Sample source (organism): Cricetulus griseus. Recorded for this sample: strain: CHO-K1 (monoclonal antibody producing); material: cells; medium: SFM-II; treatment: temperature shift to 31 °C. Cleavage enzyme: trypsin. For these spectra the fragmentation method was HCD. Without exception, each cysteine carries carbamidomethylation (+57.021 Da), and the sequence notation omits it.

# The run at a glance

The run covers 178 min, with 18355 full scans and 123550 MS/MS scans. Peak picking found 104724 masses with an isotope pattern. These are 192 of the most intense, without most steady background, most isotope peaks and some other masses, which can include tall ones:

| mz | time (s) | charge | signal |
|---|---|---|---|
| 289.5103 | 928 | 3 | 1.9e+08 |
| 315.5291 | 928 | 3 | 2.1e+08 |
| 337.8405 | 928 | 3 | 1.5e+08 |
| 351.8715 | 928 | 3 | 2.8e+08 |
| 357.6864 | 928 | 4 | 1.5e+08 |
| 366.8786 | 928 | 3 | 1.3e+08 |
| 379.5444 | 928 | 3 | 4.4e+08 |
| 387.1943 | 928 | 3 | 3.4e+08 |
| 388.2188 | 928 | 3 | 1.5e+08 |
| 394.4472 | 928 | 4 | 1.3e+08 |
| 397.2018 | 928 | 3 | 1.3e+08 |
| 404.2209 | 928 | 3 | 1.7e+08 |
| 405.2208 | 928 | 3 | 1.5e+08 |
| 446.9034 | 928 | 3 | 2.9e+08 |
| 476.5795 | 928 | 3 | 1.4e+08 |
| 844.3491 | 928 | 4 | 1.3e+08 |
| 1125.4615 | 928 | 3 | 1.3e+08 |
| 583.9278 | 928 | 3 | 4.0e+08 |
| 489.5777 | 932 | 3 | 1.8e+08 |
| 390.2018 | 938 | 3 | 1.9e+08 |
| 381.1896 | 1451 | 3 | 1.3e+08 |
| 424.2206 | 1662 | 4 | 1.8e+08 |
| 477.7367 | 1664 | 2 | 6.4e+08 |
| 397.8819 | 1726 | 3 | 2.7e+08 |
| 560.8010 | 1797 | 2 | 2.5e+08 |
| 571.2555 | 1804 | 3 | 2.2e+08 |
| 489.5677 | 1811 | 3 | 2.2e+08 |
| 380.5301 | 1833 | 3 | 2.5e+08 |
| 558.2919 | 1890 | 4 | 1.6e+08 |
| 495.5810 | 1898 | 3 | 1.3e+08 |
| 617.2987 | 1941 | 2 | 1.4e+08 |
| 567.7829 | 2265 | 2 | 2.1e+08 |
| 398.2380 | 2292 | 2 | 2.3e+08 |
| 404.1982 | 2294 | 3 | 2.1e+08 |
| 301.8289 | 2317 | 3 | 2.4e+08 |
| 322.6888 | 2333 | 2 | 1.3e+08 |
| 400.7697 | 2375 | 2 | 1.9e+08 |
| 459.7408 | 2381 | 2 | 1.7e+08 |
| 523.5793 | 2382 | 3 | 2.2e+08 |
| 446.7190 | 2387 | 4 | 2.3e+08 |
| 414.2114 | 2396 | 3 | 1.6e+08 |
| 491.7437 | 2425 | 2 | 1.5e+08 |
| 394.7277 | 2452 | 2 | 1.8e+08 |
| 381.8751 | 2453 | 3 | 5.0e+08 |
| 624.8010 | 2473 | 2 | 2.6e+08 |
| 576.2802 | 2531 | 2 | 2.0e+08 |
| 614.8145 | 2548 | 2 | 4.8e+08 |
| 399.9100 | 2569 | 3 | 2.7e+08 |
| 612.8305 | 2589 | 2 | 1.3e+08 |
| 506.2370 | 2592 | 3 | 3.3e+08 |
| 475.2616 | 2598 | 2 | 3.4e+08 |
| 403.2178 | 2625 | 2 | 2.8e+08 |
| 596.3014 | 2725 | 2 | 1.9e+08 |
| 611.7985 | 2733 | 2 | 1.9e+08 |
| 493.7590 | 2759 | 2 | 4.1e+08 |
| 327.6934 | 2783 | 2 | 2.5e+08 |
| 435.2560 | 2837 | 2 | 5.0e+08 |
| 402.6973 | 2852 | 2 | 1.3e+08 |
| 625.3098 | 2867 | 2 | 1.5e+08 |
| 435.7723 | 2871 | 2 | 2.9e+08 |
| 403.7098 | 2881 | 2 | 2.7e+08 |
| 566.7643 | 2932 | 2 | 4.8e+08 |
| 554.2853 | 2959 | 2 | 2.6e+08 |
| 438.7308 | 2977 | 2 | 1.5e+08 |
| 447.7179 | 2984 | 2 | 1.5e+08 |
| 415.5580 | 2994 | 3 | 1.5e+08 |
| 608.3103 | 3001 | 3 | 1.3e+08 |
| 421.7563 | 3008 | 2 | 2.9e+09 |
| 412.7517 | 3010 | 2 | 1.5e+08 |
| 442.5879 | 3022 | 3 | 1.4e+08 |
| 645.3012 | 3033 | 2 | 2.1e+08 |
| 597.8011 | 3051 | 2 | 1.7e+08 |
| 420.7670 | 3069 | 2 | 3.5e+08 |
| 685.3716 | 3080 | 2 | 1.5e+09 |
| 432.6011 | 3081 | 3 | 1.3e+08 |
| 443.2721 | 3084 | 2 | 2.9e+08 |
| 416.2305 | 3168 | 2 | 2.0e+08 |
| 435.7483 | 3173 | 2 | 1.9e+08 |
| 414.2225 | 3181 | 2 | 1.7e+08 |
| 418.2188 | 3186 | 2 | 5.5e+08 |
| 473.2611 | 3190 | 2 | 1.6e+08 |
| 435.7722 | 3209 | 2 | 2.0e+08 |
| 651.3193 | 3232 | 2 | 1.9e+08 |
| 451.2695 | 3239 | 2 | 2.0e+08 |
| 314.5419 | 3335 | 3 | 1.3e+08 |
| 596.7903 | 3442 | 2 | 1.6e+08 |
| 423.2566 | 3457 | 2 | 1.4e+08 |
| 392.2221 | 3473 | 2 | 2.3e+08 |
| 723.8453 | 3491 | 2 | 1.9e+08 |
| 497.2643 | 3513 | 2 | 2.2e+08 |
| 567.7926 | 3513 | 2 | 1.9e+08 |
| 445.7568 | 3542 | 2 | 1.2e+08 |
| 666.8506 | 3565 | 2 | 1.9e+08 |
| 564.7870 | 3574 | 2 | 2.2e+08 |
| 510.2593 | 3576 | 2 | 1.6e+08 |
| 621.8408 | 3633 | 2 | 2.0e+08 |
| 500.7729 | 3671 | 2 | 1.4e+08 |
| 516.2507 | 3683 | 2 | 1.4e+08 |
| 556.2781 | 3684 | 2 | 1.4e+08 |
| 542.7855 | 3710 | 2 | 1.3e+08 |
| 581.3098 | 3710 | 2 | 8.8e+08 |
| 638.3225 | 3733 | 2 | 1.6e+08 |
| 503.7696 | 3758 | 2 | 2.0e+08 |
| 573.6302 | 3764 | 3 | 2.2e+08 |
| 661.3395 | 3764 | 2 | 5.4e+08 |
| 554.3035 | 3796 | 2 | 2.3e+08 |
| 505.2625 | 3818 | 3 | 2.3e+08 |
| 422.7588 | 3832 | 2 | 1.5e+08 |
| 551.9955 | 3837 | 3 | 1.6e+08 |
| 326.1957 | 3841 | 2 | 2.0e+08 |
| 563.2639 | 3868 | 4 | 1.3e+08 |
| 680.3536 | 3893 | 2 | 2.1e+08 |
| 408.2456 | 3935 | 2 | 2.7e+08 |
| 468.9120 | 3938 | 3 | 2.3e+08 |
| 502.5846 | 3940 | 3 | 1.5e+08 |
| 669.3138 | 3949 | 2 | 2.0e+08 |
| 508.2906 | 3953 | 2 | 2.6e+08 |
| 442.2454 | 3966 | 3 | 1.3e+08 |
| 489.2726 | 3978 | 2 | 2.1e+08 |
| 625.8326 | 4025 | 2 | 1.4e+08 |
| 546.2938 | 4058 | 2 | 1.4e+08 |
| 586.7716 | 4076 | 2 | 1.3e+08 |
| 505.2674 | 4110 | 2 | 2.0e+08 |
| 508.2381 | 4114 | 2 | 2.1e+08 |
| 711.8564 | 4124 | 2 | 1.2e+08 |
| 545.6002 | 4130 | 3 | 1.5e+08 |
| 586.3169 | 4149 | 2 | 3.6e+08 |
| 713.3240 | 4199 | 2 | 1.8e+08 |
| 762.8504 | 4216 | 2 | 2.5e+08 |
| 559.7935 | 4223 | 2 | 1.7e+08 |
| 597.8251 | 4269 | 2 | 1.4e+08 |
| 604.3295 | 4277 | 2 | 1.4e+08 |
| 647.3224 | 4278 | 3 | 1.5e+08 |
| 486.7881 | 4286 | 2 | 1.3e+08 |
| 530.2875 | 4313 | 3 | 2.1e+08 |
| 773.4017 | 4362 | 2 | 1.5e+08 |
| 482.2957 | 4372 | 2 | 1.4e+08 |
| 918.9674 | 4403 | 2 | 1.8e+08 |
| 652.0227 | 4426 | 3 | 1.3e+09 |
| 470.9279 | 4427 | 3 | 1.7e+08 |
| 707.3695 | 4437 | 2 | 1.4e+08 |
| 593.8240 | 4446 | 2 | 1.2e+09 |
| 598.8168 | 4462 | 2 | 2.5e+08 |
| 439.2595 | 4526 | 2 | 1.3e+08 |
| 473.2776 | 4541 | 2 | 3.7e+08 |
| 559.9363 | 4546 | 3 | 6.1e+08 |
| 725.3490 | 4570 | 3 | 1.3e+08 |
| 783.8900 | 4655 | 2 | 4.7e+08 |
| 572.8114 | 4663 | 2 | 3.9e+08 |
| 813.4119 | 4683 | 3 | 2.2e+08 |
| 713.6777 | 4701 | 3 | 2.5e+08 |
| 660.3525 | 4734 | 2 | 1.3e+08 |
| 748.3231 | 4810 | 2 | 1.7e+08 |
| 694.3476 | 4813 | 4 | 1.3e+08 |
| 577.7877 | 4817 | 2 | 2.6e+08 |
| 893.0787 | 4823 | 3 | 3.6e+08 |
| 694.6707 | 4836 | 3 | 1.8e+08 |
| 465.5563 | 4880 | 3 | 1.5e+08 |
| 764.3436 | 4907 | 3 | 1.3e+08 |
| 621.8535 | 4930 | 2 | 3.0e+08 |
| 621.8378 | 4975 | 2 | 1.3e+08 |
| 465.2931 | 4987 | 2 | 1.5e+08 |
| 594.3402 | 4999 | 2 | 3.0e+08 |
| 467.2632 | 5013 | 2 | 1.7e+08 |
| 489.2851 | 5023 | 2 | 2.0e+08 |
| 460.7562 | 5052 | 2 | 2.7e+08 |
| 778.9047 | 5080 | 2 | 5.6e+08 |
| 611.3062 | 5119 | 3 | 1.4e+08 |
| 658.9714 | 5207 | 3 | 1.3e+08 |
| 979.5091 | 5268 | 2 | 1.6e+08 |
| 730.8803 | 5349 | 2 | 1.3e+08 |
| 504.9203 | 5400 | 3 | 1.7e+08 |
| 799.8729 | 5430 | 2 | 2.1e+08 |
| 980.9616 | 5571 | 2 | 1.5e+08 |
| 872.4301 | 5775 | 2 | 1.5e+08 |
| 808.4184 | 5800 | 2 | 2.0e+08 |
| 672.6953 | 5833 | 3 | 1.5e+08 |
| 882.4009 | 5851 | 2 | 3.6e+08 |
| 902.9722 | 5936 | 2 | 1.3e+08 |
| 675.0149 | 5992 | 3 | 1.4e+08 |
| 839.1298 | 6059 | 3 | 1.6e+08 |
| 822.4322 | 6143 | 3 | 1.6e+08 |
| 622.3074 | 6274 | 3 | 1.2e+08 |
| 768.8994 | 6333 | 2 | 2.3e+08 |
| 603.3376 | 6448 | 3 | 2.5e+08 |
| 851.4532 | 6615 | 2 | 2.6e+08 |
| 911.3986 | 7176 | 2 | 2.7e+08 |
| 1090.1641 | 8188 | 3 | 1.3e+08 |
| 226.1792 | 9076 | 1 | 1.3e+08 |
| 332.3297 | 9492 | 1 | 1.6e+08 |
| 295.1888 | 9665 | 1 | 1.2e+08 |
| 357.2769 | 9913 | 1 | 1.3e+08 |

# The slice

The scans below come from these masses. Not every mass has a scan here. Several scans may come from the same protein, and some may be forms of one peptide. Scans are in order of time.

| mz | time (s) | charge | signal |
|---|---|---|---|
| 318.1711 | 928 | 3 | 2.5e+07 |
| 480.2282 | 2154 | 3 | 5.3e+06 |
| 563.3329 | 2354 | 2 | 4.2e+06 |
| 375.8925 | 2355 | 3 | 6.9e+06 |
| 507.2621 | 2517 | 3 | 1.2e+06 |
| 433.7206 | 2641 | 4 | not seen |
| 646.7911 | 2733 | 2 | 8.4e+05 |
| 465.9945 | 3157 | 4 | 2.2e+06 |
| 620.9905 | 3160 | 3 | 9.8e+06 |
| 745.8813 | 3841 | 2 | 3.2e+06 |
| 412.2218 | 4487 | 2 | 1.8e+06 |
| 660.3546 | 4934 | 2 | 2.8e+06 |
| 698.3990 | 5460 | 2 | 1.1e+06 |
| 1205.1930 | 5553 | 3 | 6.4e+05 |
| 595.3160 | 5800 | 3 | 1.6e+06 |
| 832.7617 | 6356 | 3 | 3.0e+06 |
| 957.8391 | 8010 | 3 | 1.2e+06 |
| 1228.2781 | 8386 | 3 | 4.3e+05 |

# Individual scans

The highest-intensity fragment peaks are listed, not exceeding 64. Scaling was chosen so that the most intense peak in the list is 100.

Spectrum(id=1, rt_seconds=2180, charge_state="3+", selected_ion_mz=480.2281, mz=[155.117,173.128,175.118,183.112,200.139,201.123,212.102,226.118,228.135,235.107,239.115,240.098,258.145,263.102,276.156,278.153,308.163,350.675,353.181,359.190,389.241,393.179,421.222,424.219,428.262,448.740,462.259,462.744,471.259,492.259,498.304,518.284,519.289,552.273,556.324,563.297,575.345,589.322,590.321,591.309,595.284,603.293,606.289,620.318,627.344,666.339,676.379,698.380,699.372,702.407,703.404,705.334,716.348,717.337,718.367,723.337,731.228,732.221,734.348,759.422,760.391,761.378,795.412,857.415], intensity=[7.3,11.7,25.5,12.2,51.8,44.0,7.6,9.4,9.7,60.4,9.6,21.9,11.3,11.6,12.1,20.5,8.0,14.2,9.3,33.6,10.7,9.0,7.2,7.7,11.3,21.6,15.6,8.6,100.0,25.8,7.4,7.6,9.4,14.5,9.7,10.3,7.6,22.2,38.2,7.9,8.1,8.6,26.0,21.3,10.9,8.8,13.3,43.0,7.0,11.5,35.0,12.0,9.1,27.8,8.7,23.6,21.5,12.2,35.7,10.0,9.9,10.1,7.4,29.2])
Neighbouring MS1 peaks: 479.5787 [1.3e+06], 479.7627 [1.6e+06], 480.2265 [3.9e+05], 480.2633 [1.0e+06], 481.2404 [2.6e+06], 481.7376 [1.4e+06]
Ranking:
1) SLGTDLM[Oxidation]NEMRR: 98%
Annotation:
m/z 175.118: y1 +R
m/z 462.259: y3 +MR
m/z 591.309: y4 +E
m/z 705.334: y5 +N
m/z 353.181: y5²⁺
m/z 201.123: b2 +SL
m/z 258.145: b3 +G
m/z 359.190: b4 +T
m/z 734.348: b7 +DLM[Oxidation]
m/z 183.112: b2-H2O
m/z 173.128: a2

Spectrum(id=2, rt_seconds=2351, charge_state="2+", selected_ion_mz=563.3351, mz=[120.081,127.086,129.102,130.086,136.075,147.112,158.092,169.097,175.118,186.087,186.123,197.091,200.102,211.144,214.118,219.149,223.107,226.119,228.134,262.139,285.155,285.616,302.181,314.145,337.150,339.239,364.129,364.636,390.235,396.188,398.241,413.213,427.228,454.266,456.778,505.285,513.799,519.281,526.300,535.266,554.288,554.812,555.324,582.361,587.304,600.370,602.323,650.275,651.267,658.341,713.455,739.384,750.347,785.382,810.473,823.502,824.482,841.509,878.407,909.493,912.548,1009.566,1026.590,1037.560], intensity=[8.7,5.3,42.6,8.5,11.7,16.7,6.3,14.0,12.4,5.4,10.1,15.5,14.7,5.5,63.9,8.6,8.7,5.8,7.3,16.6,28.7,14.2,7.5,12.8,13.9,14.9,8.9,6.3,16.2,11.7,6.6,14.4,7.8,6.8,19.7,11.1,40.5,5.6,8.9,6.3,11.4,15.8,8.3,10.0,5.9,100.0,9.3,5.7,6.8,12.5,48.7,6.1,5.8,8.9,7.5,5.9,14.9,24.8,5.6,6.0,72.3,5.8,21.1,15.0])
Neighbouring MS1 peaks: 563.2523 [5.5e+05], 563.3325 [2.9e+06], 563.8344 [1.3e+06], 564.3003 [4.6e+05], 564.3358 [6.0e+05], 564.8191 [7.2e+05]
Ranking:
1) VNAQLPLKDK: 99%
Annotation:
m/z 147.112: y1 +K
m/z 262.139: y2 +D
m/z 390.235: y3 +K
m/z 600.370: y5 +PL
m/z 713.455: y6 +L
m/z 841.509: y7 +Q
m/z 912.548: y8 +A
m/z 456.778: y8²⁺
m/z 1026.590: y9 +N
m/z 513.799: y9²⁺
m/z 214.118: b2 +VN
m/z 285.155: b3 +A
m/z 413.213: b4 +Q
m/z 526.300: b5 +L
m/z 129.102: y1-H2O
m/z 130.086: y1-NH3
m/z 582.361: y5-H2O
m/z 823.502: y7-H2O
m/z 824.482: y7-NH3
m/z 1009.566: y9-NH3
m/z 505.285: y9-NH3²⁺
m/z 197.091: b2-NH3
m/z 396.188: b4-NH3
m/z 186.123: a2
m/z 158.092: NA-CO internal
m/z 186.087: NA internal
m/z 200.102: AQ internal
m/z 211.144: LP internal
m/z 314.145: NAQ internal
m/z 339.239: PLK internal
m/z 427.228: NAQL internal
m/z 454.266: PLKD internal

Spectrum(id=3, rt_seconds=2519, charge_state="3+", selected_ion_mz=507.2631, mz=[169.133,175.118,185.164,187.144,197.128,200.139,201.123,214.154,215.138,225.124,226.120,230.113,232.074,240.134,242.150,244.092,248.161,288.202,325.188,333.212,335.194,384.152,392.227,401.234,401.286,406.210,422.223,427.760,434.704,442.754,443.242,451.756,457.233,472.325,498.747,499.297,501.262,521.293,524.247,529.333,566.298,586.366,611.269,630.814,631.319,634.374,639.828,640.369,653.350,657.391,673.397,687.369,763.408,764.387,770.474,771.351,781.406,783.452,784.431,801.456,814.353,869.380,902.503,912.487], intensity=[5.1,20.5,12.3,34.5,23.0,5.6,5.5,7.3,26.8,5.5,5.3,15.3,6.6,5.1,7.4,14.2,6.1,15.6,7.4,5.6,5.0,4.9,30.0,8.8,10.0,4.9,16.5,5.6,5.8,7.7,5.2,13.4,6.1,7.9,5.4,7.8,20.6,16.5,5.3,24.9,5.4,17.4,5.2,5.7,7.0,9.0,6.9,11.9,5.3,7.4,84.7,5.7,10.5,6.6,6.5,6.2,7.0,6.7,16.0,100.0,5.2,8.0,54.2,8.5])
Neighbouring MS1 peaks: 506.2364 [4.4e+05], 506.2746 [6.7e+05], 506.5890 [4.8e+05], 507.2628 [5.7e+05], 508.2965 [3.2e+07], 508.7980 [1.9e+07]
Ranking:
1) QLEEEKEIVSSTK: 99%
Annotation:
m/z 248.161: y2 +TK
m/z 335.194: y3 +S
m/z 422.223: y4 +S
m/z 521.293: y5 +V
m/z 634.374: y6 +I
m/z 763.408: y7 +E
m/z 639.828: y11²⁺
m/z 242.150: b2 +QL
m/z 566.298: y10-H2O²⁺
m/z 630.814: y11-H2O²⁺
m/z 631.319: y11-NH3²⁺
m/z 687.369: y12-H2O²⁺
m/z 225.124: b2-NH3
m/z 611.269: b5-H2O
m/z 869.380: b7-NH3
m/z 434.704: b7-H2O²⁺
m/z 214.154: a2
m/z 501.262: prec-H2O³⁺
Further peaks fit a co-eluting peptide: GGEIQPVSVK, charge 2, m/z 507.28; its peaks: b3 244.092, y3 333.212, y5 529.333, y6 657.391, y7 770.474

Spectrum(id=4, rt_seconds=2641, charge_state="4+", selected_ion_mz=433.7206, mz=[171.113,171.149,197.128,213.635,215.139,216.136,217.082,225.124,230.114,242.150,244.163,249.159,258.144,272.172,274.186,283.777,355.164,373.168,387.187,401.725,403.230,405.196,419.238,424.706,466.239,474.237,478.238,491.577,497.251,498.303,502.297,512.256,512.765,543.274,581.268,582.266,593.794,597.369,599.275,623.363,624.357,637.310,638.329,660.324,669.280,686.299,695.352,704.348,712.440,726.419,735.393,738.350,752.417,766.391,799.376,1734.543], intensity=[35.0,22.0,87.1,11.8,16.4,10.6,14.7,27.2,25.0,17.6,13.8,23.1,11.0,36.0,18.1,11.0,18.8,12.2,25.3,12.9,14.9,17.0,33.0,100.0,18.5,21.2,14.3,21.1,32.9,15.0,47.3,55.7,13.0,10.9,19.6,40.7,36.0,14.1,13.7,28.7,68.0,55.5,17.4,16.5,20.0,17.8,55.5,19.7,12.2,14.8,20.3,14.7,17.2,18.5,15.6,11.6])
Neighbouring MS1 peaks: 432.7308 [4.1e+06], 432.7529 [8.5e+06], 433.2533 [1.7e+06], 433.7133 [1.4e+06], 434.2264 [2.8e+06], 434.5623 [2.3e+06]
Ranking:
1) ELGLEKDDKDAIEEK: 90%
Annotation:
m/z 405.196: y3 +EEK
m/z 704.348: y6 +DAI
m/z 474.237: y8²⁺ +DK
m/z 660.324: y11²⁺ +EKD
m/z 478.238: y12³⁺ +L
m/z 497.251: y13³⁺ +G
m/z 258.144: y2-H2O
m/z 387.187: y3-H2O
m/z 225.124: b2-H2O
m/z 599.275: b11-NH3²⁺
m/z 215.139: a2

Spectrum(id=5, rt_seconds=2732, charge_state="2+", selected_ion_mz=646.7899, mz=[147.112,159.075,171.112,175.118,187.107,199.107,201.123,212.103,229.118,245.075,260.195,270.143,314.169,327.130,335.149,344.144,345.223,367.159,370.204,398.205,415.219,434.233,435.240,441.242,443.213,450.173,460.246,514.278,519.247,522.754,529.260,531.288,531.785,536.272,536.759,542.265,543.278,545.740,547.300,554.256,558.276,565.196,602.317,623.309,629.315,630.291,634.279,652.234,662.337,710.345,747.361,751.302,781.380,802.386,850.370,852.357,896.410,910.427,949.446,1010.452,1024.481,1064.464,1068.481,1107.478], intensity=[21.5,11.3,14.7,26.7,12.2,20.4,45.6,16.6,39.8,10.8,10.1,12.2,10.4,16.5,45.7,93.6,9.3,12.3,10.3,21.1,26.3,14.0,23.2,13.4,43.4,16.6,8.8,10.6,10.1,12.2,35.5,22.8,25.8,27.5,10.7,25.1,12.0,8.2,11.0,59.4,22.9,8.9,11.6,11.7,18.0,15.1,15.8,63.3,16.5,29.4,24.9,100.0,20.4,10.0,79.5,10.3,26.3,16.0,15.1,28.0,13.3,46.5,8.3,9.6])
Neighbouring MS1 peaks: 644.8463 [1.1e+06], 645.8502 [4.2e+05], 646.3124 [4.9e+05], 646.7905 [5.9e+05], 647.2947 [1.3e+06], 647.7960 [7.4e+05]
Ranking:
1) VEDVVVSDDCR: 99%
Annotation:
m/z 175.118: y1 +R
m/z 335.149: y2 +C
m/z 450.173: y3 +D
m/z 565.196: y4 +D
m/z 652.234: y5 +S
m/z 751.302: y6 +V
m/z 850.370: y7 +V
m/z 949.446: y8 +V
m/z 1064.464: y9 +D
m/z 229.118: b2 +VE
m/z 344.144: b3 +D
m/z 443.213: b4 +V
m/z 201.123: a2
m/z 415.219: a4
m/z 187.107: VS internal
m/z 245.075: ED internal
m/z 314.169: DVV internal

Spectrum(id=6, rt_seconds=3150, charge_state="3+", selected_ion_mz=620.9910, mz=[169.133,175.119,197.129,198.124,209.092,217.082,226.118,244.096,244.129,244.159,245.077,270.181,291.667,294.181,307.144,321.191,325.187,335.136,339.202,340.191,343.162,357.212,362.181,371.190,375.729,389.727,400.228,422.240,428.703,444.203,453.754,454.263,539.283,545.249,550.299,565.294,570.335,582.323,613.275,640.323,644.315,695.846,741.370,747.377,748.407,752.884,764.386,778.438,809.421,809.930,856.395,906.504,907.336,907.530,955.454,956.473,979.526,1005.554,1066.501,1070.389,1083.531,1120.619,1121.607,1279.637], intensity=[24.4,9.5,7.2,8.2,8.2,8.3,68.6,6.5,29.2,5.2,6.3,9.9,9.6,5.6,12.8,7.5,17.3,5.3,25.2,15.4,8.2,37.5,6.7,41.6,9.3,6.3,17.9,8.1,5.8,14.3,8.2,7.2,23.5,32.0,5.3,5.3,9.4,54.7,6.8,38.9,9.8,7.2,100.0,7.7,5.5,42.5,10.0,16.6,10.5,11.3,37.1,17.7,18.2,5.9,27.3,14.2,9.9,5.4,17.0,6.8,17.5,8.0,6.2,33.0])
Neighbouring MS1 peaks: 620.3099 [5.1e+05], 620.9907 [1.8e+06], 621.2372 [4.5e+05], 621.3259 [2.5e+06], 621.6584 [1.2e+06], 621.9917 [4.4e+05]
Ranking:
1) DKLPQPVQVDPVTHCK: 99%
Annotation:
m/z 307.144: y2 +CK
m/z 444.203: y3 +H
m/z 545.249: y4 +T
m/z 644.315: y5 +V
m/z 741.370: y6 +P
m/z 371.190: y6²⁺
m/z 856.395: y7 +D
m/z 428.703: y7²⁺
m/z 955.454: y8 +V
m/z 1083.531: y9 +Q
m/z 1279.637: y11 +PV
m/z 640.323: y11²⁺
m/z 752.884: y13²⁺ +PQ
m/z 809.421: y14²⁺ +L
m/z 244.129: b2 +DK
m/z 357.212: b3 +L
m/z 454.263: b4 +P
m/z 582.323: b5 +Q
m/z 291.667: b5²⁺
m/z 340.191: b6²⁺ +P
m/z 778.438: b7 +V
m/z 389.727: b7²⁺
m/z 906.504: b8 +Q
m/z 453.754: b8²⁺
m/z 1005.554: b9 +V
m/z 1120.619: b10 +D
m/z 362.181: y6-H2O²⁺
m/z 1066.501: y9-NH3
m/z 695.846: y12-NH3²⁺
m/z 226.118: b2-H2O
m/z 339.202: b3-H2O
m/z 565.294: b5-NH3
m/z 169.133: PV-CO internal
m/z 197.129: PV internal
m/z 325.187: QPV internal
m/z 343.162: QVD internal
m/z 422.240: PQPV internal
m/z 539.283: PVQVD internal
m/z 550.299: PQPVQ internal
m/z 809.930: y14²⁺ isotope

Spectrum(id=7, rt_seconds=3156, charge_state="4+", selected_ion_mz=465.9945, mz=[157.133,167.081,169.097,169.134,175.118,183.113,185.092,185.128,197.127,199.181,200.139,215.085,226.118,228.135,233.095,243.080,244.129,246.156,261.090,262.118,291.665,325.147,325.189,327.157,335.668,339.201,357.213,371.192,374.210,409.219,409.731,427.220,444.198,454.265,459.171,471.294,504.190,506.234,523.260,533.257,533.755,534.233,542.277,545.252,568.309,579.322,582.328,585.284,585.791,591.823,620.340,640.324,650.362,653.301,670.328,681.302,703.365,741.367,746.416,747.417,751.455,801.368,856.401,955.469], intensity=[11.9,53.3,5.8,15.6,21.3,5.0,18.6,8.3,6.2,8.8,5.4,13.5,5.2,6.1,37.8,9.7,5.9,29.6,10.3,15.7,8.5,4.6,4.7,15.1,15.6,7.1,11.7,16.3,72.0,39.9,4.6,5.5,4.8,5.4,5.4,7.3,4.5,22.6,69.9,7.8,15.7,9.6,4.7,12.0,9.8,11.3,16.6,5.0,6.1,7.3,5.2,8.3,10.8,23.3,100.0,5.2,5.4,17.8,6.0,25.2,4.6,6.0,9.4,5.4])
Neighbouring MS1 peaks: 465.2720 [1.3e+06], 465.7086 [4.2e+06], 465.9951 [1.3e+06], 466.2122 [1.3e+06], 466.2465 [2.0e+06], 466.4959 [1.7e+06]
The same neutral mass as scan 6, in a different charge state and at about the same time. The peaks in common include scan 6's b5²⁺, y3, y4, y6, y6²⁺, y7, y8 and y11²⁺.
Ranking:
1) DKLPQPVQVDPVTHCK: 99%
Annotation:
m/z 444.198: y3 +HCK
m/z 545.252: y4 +T
m/z 741.367: y6 +PV
m/z 371.192: y6²⁺
m/z 856.401: y7 +D
m/z 955.469: y8 +V
m/z 640.324: y11²⁺ +PVQ
m/z 427.220: y11³⁺
m/z 244.129: b2 +DK
m/z 357.213: b3 +L
m/z 454.265: b4 +P
m/z 582.328: b5 +Q
m/z 291.665: b5²⁺
m/z 533.257: y9-H2O²⁺
m/z 533.755: y9-NH3²⁺
m/z 226.118: b2-H2O
m/z 339.201: b3-H2O
m/z 650.362: b12-NH3²⁺
Further peaks fit a co-eluting peptide: EMFNYAR, charge 2, m/z 465.71; its peaks: y1 175.118, y2 246.156, b2 261.090, y3 409.219, y4 523.260, y5 670.328, y6 801.368

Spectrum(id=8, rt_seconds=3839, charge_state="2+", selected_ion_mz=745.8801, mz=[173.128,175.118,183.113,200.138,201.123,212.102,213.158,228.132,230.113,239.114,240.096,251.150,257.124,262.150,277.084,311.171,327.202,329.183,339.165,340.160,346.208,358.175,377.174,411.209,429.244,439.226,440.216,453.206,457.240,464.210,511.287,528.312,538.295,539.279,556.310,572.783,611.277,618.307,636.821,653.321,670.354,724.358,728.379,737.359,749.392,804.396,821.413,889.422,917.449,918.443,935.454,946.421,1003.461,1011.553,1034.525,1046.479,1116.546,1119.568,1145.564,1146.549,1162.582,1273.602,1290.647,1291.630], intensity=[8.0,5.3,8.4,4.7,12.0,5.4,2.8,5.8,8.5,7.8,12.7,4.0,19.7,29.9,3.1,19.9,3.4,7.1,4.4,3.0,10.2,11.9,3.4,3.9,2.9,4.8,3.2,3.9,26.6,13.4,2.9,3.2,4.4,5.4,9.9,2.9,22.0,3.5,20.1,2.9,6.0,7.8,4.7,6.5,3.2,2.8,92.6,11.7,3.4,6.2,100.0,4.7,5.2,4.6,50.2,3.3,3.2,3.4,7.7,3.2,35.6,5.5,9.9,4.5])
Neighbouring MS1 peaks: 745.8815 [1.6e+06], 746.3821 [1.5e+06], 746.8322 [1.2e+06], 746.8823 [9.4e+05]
Ranking:
1) VTQQVNPIFSDSR: 99%
Annotation:
m/z 175.118: y1 +R
m/z 262.150: y2 +S
m/z 377.174: y3 +D
m/z 464.210: y4 +S
m/z 611.277: y5 +F
m/z 724.358: y6 +I
m/z 821.413: y7 +P
m/z 411.209: y7²⁺
m/z 935.454: y8 +N
m/z 1034.525: y9 +V
m/z 1162.582: y10 +Q
m/z 1290.647: y11 +Q
m/z 201.123: b2 +VT
m/z 329.183: b3 +Q
m/z 457.240: b4 +Q
m/z 556.310: b5 +V
m/z 670.354: b6 +N
m/z 804.396: y7-NH3
m/z 917.449: y8-H2O
m/z 1145.564: y10-NH3
m/z 572.783: y10-H2O²⁺
m/z 1273.602: y11-NH3
m/z 636.821: y11-H2O²⁺
m/z 183.113: b2-H2O
m/z 311.171: b3-H2O
m/z 439.226: b4-H2O
m/z 440.216: b4-NH3
m/z 538.295: b5-H2O
m/z 539.279: b5-NH3
m/z 653.321: b6-NH3
m/z 749.392: b7-H2O
m/z 173.128: a2
m/z 429.244: a4
m/z 528.312: a5
m/z 737.359: prec-NH3²⁺
m/z 200.138: QV-CO internal
m/z 212.102: NP internal
m/z 228.132: QV internal
m/z 230.113: TQ internal
m/z 257.124: QQ internal

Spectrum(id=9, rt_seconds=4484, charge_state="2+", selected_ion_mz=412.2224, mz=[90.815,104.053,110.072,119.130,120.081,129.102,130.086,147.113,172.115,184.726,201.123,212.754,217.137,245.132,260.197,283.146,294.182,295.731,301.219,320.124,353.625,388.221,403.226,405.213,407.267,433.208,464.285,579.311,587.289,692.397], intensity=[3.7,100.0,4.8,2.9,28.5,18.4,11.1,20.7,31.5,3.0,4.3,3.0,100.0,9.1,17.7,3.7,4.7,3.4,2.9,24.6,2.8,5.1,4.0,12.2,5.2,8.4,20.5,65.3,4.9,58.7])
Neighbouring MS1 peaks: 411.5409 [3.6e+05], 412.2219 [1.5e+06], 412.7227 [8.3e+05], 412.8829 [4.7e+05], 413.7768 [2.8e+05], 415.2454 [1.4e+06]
Ranking:
1) MLTM[Oxidation]ALK: 95%
Annotation:
m/z 147.113: y1 +K
m/z 260.197: y2 +L
m/z 579.311: y5 +TM[Oxidation]A
m/z 692.397: y6 +L
m/z 245.132: b2 +ML
m/z 129.102: y1-H2O
m/z 130.086: y1-NH3
m/z 217.137: a2
m/z 433.208: LTM[Oxidation]A internal
m/z 104.053: immonium M

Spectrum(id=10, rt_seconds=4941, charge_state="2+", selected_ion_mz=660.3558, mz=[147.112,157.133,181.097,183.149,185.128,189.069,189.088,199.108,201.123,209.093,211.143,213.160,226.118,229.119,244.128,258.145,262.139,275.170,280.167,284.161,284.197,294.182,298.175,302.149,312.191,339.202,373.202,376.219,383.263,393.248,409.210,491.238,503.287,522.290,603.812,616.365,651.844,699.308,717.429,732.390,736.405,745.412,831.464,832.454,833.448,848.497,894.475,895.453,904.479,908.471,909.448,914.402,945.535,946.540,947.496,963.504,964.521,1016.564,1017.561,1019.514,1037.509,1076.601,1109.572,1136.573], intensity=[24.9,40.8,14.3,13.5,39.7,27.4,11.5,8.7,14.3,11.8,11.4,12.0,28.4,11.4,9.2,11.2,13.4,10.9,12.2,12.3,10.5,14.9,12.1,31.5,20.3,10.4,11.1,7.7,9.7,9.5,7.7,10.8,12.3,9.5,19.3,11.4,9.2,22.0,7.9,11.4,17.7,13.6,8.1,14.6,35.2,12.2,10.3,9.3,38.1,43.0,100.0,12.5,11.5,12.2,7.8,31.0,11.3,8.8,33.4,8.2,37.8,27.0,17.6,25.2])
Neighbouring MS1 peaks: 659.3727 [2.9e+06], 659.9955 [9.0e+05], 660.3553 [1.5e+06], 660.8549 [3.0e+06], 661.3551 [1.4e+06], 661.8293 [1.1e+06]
Ranking:
1) MGLLATLQDTQK at M+1: 99%
Annotation:
m/z 147.112: y1 +K
m/z 275.170: y2 +Q
m/z 376.219: y3 +T
m/z 491.238: y4 +D
m/z 732.390: y6 +LQ
m/z 833.448: y7 +T
m/z 904.479: y8 +A
m/z 1017.561: y9 +L
m/z 189.069: b2 +MG
m/z 302.149: b3 +L
m/z 258.145: y2-NH3
m/z 284.197: GLL internal

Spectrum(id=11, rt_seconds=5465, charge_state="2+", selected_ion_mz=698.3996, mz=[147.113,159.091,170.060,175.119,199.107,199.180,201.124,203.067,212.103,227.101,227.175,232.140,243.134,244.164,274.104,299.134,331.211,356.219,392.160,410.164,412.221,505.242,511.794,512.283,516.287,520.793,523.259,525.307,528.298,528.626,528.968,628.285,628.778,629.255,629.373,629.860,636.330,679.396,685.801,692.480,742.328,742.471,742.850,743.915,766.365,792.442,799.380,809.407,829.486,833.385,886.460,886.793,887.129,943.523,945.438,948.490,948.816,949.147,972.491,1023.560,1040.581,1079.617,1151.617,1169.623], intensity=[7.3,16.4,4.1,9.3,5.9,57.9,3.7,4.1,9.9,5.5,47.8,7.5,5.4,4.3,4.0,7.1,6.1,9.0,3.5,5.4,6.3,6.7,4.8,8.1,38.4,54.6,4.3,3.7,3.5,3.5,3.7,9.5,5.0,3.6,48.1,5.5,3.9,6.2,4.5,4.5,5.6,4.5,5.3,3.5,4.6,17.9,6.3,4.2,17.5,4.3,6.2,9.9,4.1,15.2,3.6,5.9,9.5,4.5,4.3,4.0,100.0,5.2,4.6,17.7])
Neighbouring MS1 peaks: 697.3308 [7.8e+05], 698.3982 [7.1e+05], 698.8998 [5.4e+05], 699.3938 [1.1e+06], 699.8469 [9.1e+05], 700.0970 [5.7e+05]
Ranking:
1) LLEPNSILGQVGR: 99%
Annotation:
m/z 175.119: y1 +R
m/z 232.140: y2 +G
m/z 331.211: y3 +V
m/z 516.287: y5 +GQ
m/z 629.373: y6 +L
m/z 829.486: y8 +SI
m/z 943.523: y9 +N
m/z 1040.581: y10 +P
m/z 520.793: y10²⁺
m/z 1169.623: y11 +E
m/z 227.175: b2 +LL
m/z 356.219: b3 +E
m/z 1023.560: y10-NH3
m/z 511.794: y10-H2O²⁺
m/z 512.283: y10-NH3²⁺
m/z 1151.617: y11-H2O
m/z 636.330: b6-H2O
m/z 199.180: a2
m/z 199.107: EP-CO internal
m/z 201.124: SI internal
m/z 212.103: PN internal
m/z 227.101: EP internal
m/z 243.134: LE internal
m/z 299.134: PNS internal
m/z 412.221: PNSI internal

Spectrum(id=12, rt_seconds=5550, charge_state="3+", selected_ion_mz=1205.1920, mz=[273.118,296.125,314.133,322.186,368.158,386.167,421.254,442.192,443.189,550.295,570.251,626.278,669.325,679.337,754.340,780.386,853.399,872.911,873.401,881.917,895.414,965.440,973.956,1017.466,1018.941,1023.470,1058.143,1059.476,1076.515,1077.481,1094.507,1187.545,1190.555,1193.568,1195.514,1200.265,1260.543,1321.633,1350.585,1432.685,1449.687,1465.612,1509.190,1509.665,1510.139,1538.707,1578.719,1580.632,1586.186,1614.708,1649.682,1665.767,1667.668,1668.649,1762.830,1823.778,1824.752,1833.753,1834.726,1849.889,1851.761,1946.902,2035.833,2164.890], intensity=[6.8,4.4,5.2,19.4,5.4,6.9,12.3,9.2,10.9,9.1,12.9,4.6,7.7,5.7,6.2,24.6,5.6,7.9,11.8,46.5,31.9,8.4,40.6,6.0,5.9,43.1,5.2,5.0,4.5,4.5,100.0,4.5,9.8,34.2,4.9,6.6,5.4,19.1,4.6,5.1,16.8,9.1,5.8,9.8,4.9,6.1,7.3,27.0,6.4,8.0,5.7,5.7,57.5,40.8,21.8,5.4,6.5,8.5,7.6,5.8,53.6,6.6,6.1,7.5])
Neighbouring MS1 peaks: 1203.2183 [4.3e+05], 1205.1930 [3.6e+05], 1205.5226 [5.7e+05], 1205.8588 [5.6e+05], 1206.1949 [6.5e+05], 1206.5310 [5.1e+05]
Ranking:
1) [Acetyl]-ASGQGPGPPRQDCDDSPSPSEQQVAQDTEEVFR: 99%
Annotation:
m/z 322.186: y2 +FR
m/z 421.254: y3 +V
m/z 550.295: y4 +E
m/z 679.337: y5 +E
m/z 780.386: y6 +T
m/z 895.414: y7 +D
m/z 1023.470: y8 +Q
m/z 1094.507: y9 +A
m/z 1193.568: y10 +V
m/z 1321.633: y11 +Q
m/z 1449.687: y12 +Q
m/z 1578.719: y13 +E
m/z 1665.767: y14 +S
m/z 1762.830: y15 +P
m/z 881.917: y15²⁺
m/z 1946.902: y17 +PS
m/z 973.956: y17²⁺
m/z 1017.466: y18²⁺ +S
m/z 1586.186: y28²⁺
m/z 1614.708: y29²⁺ +G
m/z 386.167: b4
m/z 443.189: b5 +G
m/z 1190.555: b12
m/z 1350.585: b13 +C
m/z 1465.612: b14 +D
m/z 1580.632: b15 +D
m/z 1667.668: b16 +S
m/z 1851.761: b18 +PS
m/z 2035.833: b20 +PS
m/z 2164.890: b21 +E
m/z 1260.543: b24²⁺ +QQV
m/z 1076.515: y9-H2O
m/z 1077.481: y9-NH3
m/z 1432.685: y12-NH3
m/z 872.911: y15-H2O²⁺
m/z 873.401: y15-NH3²⁺
m/z 965.440: y17-NH3²⁺
m/z 368.158: b4-H2O
m/z 1649.682: b16-H2O
m/z 1833.753: b18-H2O
m/z 1834.726: b18-NH3
m/z 273.118: SGQ internal
m/z 296.125: PSE-H2O internal
m/z 314.133: PSE internal
m/z 442.192: PSEQ internal
m/z 570.251: PSEQQ internal
m/z 626.278: PSPSEQ internal

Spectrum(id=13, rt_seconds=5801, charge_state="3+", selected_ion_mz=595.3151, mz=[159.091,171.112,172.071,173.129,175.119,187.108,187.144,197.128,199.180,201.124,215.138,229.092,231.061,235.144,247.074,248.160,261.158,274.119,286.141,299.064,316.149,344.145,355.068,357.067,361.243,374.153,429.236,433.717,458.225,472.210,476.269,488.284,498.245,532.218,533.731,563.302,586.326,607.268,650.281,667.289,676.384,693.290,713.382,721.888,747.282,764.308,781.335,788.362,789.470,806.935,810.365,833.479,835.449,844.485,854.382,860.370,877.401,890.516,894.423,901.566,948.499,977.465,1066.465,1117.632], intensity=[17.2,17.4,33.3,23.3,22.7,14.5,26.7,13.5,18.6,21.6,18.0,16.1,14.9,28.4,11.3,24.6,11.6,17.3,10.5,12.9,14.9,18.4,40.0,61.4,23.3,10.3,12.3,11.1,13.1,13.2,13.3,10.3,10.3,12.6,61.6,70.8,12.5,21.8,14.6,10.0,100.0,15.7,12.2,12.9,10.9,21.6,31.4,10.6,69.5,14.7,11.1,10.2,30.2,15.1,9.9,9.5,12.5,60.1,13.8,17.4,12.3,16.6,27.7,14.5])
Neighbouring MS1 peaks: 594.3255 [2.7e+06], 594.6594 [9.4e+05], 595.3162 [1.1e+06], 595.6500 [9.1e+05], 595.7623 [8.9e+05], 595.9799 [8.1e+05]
Ranking:
1) NGGLGHMNITLLSDLTK: 99%
Annotation:
m/z 248.160: y2 +TK
m/z 361.243: y3 +L
m/z 476.269: y4 +D
m/z 563.302: y5 +S
m/z 676.384: y6 +L
m/z 789.470: y7 +L
m/z 890.516: y8 +T
m/z 1117.632: y10 +NI
m/z 721.888: y13²⁺ +GHM
m/z 806.935: y15²⁺ +GL
m/z 835.449: y16²⁺ +G
m/z 172.071: b2 +NG
m/z 229.092: b3 +G
m/z 667.289: b7
m/z 781.335: b8 +N
m/z 894.423: b9 +I
m/z 498.245: b10²⁺ +T
m/z 713.382: y13-NH3²⁺
m/z 764.308: b8-NH3
m/z 877.401: b9-NH3
m/z 977.465: b10-H2O
m/z 171.112: GL internal
m/z 173.129: LS-CO internal
m/z 187.144: IT-CO internal
m/z 197.128: IT-H2O internal
m/z 201.124: LS internal
m/z 215.138: IT internal
m/z 316.149: LSD internal
m/z 429.236: LLSD internal

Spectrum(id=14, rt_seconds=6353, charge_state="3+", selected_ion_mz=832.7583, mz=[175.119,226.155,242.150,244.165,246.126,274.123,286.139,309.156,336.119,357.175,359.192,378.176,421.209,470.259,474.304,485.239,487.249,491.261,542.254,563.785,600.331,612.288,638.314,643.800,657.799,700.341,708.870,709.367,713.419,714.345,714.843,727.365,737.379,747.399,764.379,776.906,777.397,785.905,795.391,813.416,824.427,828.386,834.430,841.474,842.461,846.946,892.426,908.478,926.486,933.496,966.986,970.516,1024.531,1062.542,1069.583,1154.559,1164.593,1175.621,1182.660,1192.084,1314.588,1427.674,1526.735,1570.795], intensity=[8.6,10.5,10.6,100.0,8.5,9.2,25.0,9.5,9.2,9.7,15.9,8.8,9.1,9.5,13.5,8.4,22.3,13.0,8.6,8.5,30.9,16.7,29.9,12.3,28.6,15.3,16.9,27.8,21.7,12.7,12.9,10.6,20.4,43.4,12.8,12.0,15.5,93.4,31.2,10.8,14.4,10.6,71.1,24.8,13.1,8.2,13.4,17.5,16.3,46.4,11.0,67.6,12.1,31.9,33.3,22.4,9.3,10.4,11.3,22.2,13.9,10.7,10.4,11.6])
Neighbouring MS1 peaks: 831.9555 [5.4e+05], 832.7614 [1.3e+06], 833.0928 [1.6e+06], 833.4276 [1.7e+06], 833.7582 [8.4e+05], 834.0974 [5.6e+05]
Ranking:
1) IGDYVQQHGGVCLVEQLLQDPK: 99%
Annotation:
m/z 244.165: y2 +PK
m/z 359.192: y3 +D
m/z 487.249: y4 +Q
m/z 600.331: y5 +L
m/z 713.419: y6 +L
m/z 841.474: y7 +Q
m/z 970.516: y8 +E
m/z 1069.583: y9 +V
m/z 1182.660: y10 +L
m/z 846.946: y15²⁺
m/z 1024.531: y18²⁺ +VQQ
m/z 1192.084: y21²⁺ +GDY
m/z 286.139: b3 +IGD
m/z 1154.559: b11
m/z 1314.588: b12 +C
m/z 657.799: b12²⁺
m/z 1427.674: b13 +L
m/z 714.345: b13²⁺
m/z 1526.735: b14 +V
m/z 828.386: b15²⁺ +E
m/z 892.426: b16²⁺ +Q
m/z 226.155: y2-H2O
m/z 336.119: GDY internal
m/z 470.259: LVEQ internal
m/z 714.843: b13²⁺ isotope
Further peaks fit a co-eluting peptide: LQDGQALSIPGPGSLEVSGTDSIVR, charge 3, m/z 832.77; its peaks: y1 175.119, b2 242.150, b3 357.175, y4 474.304, b5 542.254, y7 747.399, y8 834.430, b9 926.486, y9 933.496, y10 1062.542, y11 1175.621, y16 1570.795

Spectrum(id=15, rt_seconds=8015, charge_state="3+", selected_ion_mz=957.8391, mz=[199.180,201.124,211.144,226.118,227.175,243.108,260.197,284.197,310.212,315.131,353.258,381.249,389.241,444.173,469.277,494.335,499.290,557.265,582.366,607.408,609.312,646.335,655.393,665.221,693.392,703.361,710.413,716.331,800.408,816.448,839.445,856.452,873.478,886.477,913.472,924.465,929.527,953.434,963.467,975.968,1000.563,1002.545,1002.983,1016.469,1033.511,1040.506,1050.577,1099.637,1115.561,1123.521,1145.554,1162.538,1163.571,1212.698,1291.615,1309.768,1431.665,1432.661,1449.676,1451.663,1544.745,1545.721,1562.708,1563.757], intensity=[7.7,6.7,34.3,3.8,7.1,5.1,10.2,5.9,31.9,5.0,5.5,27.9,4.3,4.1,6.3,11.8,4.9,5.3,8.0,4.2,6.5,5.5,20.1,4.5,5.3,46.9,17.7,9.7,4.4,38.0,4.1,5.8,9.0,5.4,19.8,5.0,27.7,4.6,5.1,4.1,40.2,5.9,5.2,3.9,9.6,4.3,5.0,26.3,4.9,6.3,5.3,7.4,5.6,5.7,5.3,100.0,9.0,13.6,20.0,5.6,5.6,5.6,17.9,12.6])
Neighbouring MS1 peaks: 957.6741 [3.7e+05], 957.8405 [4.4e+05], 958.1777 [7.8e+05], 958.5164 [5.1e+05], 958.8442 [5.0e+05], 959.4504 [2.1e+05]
Ranking:
1) LLNQLQYCEETGIPLVAIIGEQELK: 99%
Annotation:
m/z 260.197: y2 +LK
m/z 389.241: y3 +E
m/z 646.335: y5 +EQ
m/z 703.361: y6 +G
m/z 816.448: y7 +I
m/z 929.527: y8 +I
m/z 1000.563: y9 +A
m/z 1099.637: y10 +V
m/z 1212.698: y11 +L
m/z 1309.768: y12 +P
m/z 655.393: y12²⁺
m/z 227.175: b2 +LL
m/z 469.277: b4 +NQ
m/z 582.366: b5 +L
m/z 710.413: b6 +Q
m/z 873.478: b7 +Y
m/z 1033.511: b8 +C
m/z 1162.538: b9 +E
m/z 1291.615: b10 +E
m/z 1449.676: b12 +TG
m/z 499.290: y4-H2O
m/z 693.392: b6-NH3
m/z 856.452: b7-NH3
m/z 1016.469: b8-NH3
m/z 1431.665: b12-H2O
m/z 1432.661: b12-NH3
m/z 1544.745: b13-H2O
m/z 1545.721: b13-NH3
m/z 199.180: a2
m/z 211.144: IP internal
m/z 243.108: NQ internal
m/z 284.197: LVA internal
m/z 310.212: PLV internal
m/z 315.131: GEQ internal
m/z 381.249: GIPL internal
m/z 444.173: GEQE internal
m/z 494.335: PLVAI internal

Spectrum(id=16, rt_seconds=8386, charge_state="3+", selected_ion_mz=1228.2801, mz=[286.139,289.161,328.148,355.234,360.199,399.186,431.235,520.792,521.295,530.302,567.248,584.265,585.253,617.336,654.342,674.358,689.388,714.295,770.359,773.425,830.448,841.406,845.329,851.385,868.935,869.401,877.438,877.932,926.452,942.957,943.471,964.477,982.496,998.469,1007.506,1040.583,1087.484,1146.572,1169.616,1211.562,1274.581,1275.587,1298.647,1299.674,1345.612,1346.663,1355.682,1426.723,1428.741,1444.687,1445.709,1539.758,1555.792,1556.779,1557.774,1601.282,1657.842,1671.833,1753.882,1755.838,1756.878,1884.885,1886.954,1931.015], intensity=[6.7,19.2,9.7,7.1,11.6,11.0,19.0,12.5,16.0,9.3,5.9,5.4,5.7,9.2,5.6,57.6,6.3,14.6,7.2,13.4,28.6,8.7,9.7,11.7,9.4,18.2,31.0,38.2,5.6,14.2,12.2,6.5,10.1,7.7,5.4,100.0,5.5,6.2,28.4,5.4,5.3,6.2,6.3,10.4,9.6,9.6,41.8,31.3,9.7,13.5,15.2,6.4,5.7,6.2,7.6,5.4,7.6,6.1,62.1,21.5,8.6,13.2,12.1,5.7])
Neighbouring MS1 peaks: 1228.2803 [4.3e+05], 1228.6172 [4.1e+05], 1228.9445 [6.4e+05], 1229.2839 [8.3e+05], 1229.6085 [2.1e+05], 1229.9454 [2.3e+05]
Ranking:
1) GLDYYTGVIYEAVLLQMPTEAGEEPLGVGSVAAGGR: 99%
Annotation:
m/z 289.161: y3 +GGR
m/z 360.199: y4 +A
m/z 431.235: y5 +A
m/z 530.302: y6 +V
m/z 617.336: y7 +S
m/z 674.358: y8 +G
m/z 773.425: y9 +V
m/z 830.448: y10 +G
m/z 1040.583: y12 +PL
m/z 520.792: y12²⁺
m/z 1169.616: y13 +E
m/z 1298.647: y14 +E
m/z 1355.682: y15 +G
m/z 1426.723: y16 +A
m/z 1555.792: y17 +E
m/z 1753.882: y19 +PT
m/z 877.438: y19²⁺
m/z 1884.885: y20 +M
m/z 942.957: y20²⁺
m/z 1756.878: y34²⁺
m/z 286.139: b3 +GLD
m/z 869.401: b8
m/z 982.496: b9 +I
m/z 1274.581: b11 +YE
m/z 1345.612: b12 +A
m/z 1444.687: b13 +V
m/z 1557.774: b14 +L
m/z 868.935: y19-NH3²⁺
m/z 998.469: y21-NH3²⁺
m/z 851.385: b8-H2O
m/z 964.477: b9-H2O
m/z 1539.758: b14-H2O
m/z 841.406: a8
m/z 328.148: PTE internal
m/z 355.234: LLQ internal
m/z 399.186: PTEA internal
m/z 585.253: PTEAGE internal
m/z 521.295: y12²⁺ isotope
m/z 877.932: y19²⁺ isotope
m/z 1275.587: b11 isotope

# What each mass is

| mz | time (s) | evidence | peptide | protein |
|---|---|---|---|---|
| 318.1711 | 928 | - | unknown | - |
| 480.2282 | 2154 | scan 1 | SLGTDLM[Oxidation]NEMRR | Itgb1 |
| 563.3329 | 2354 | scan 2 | VNAQLPLKDK | Dcakd |
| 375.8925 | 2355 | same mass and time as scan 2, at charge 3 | VNAQLPLKDK | Dcakd |
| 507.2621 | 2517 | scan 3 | QLEEEKEIVSSTK | Early endosome antigen 1 (A0A8C2LK40) |
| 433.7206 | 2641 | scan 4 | ELGLEKDDKDAIEEK | Lonp1 |
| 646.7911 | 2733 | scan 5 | VEDVVVSDDCR | Gnpnat1 |
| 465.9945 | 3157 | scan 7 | DKLPQPVQVDPVTHCK | Itgb1 |
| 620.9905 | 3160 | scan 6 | DKLPQPVQVDPVTHCK | Itgb1 |
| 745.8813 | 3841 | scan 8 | VTQQVNPIFSDSR | Gmpr2 |
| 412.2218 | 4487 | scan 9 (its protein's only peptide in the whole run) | MLTM[Oxidation]ALK | NACHT, LRR and PYD domains-containing protein 4C (G3IGU2) (rests on one peptide) |
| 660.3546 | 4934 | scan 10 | MGLLATLQDTQK at M+1 | Bicd2 |
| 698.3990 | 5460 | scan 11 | LLEPNSILGQVGR | Bak1 |
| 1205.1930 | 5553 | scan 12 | [Acetyl]-ASGQGPGPPRQDCDDSPSPSEQQVAQDTEEVFR | Bak1 |
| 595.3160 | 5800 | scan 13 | NGGLGHMNITLLSDLTK | Prdx3 |
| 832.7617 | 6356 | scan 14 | IGDYVQQHGGVCLVEQLLQDPK | Hars1 |
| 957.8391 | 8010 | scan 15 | LLNQLQYCEETGIPLVAIIGEQELK | Hars1 |
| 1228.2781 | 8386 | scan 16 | GLDYYTGVIYEAVLLQMPTEAGEEPLGVGSVAAGGR | Hars1 |

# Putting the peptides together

- Scans 1, 6 and 7: 2 peptides of Integrin beta (Itgb1, G3HZ55). These scans cover residues 164-175 and 677-692 of its 798 residues.
- Scans 11 and 12: 2 peptides of Bcl-2 homologous antagonist/killer (Bak1, A1E3K4). These scans cover residues 2-34 and 62-74 of its 209 residues.
- Scans 14, 15 and 16: 3 peptides of Histidine--tRNA ligase, cytoplasmic (Hars1, A0A8C2LIL4). These scans cover residues 267-288, 327-362 and 448-472 of its 509 residues.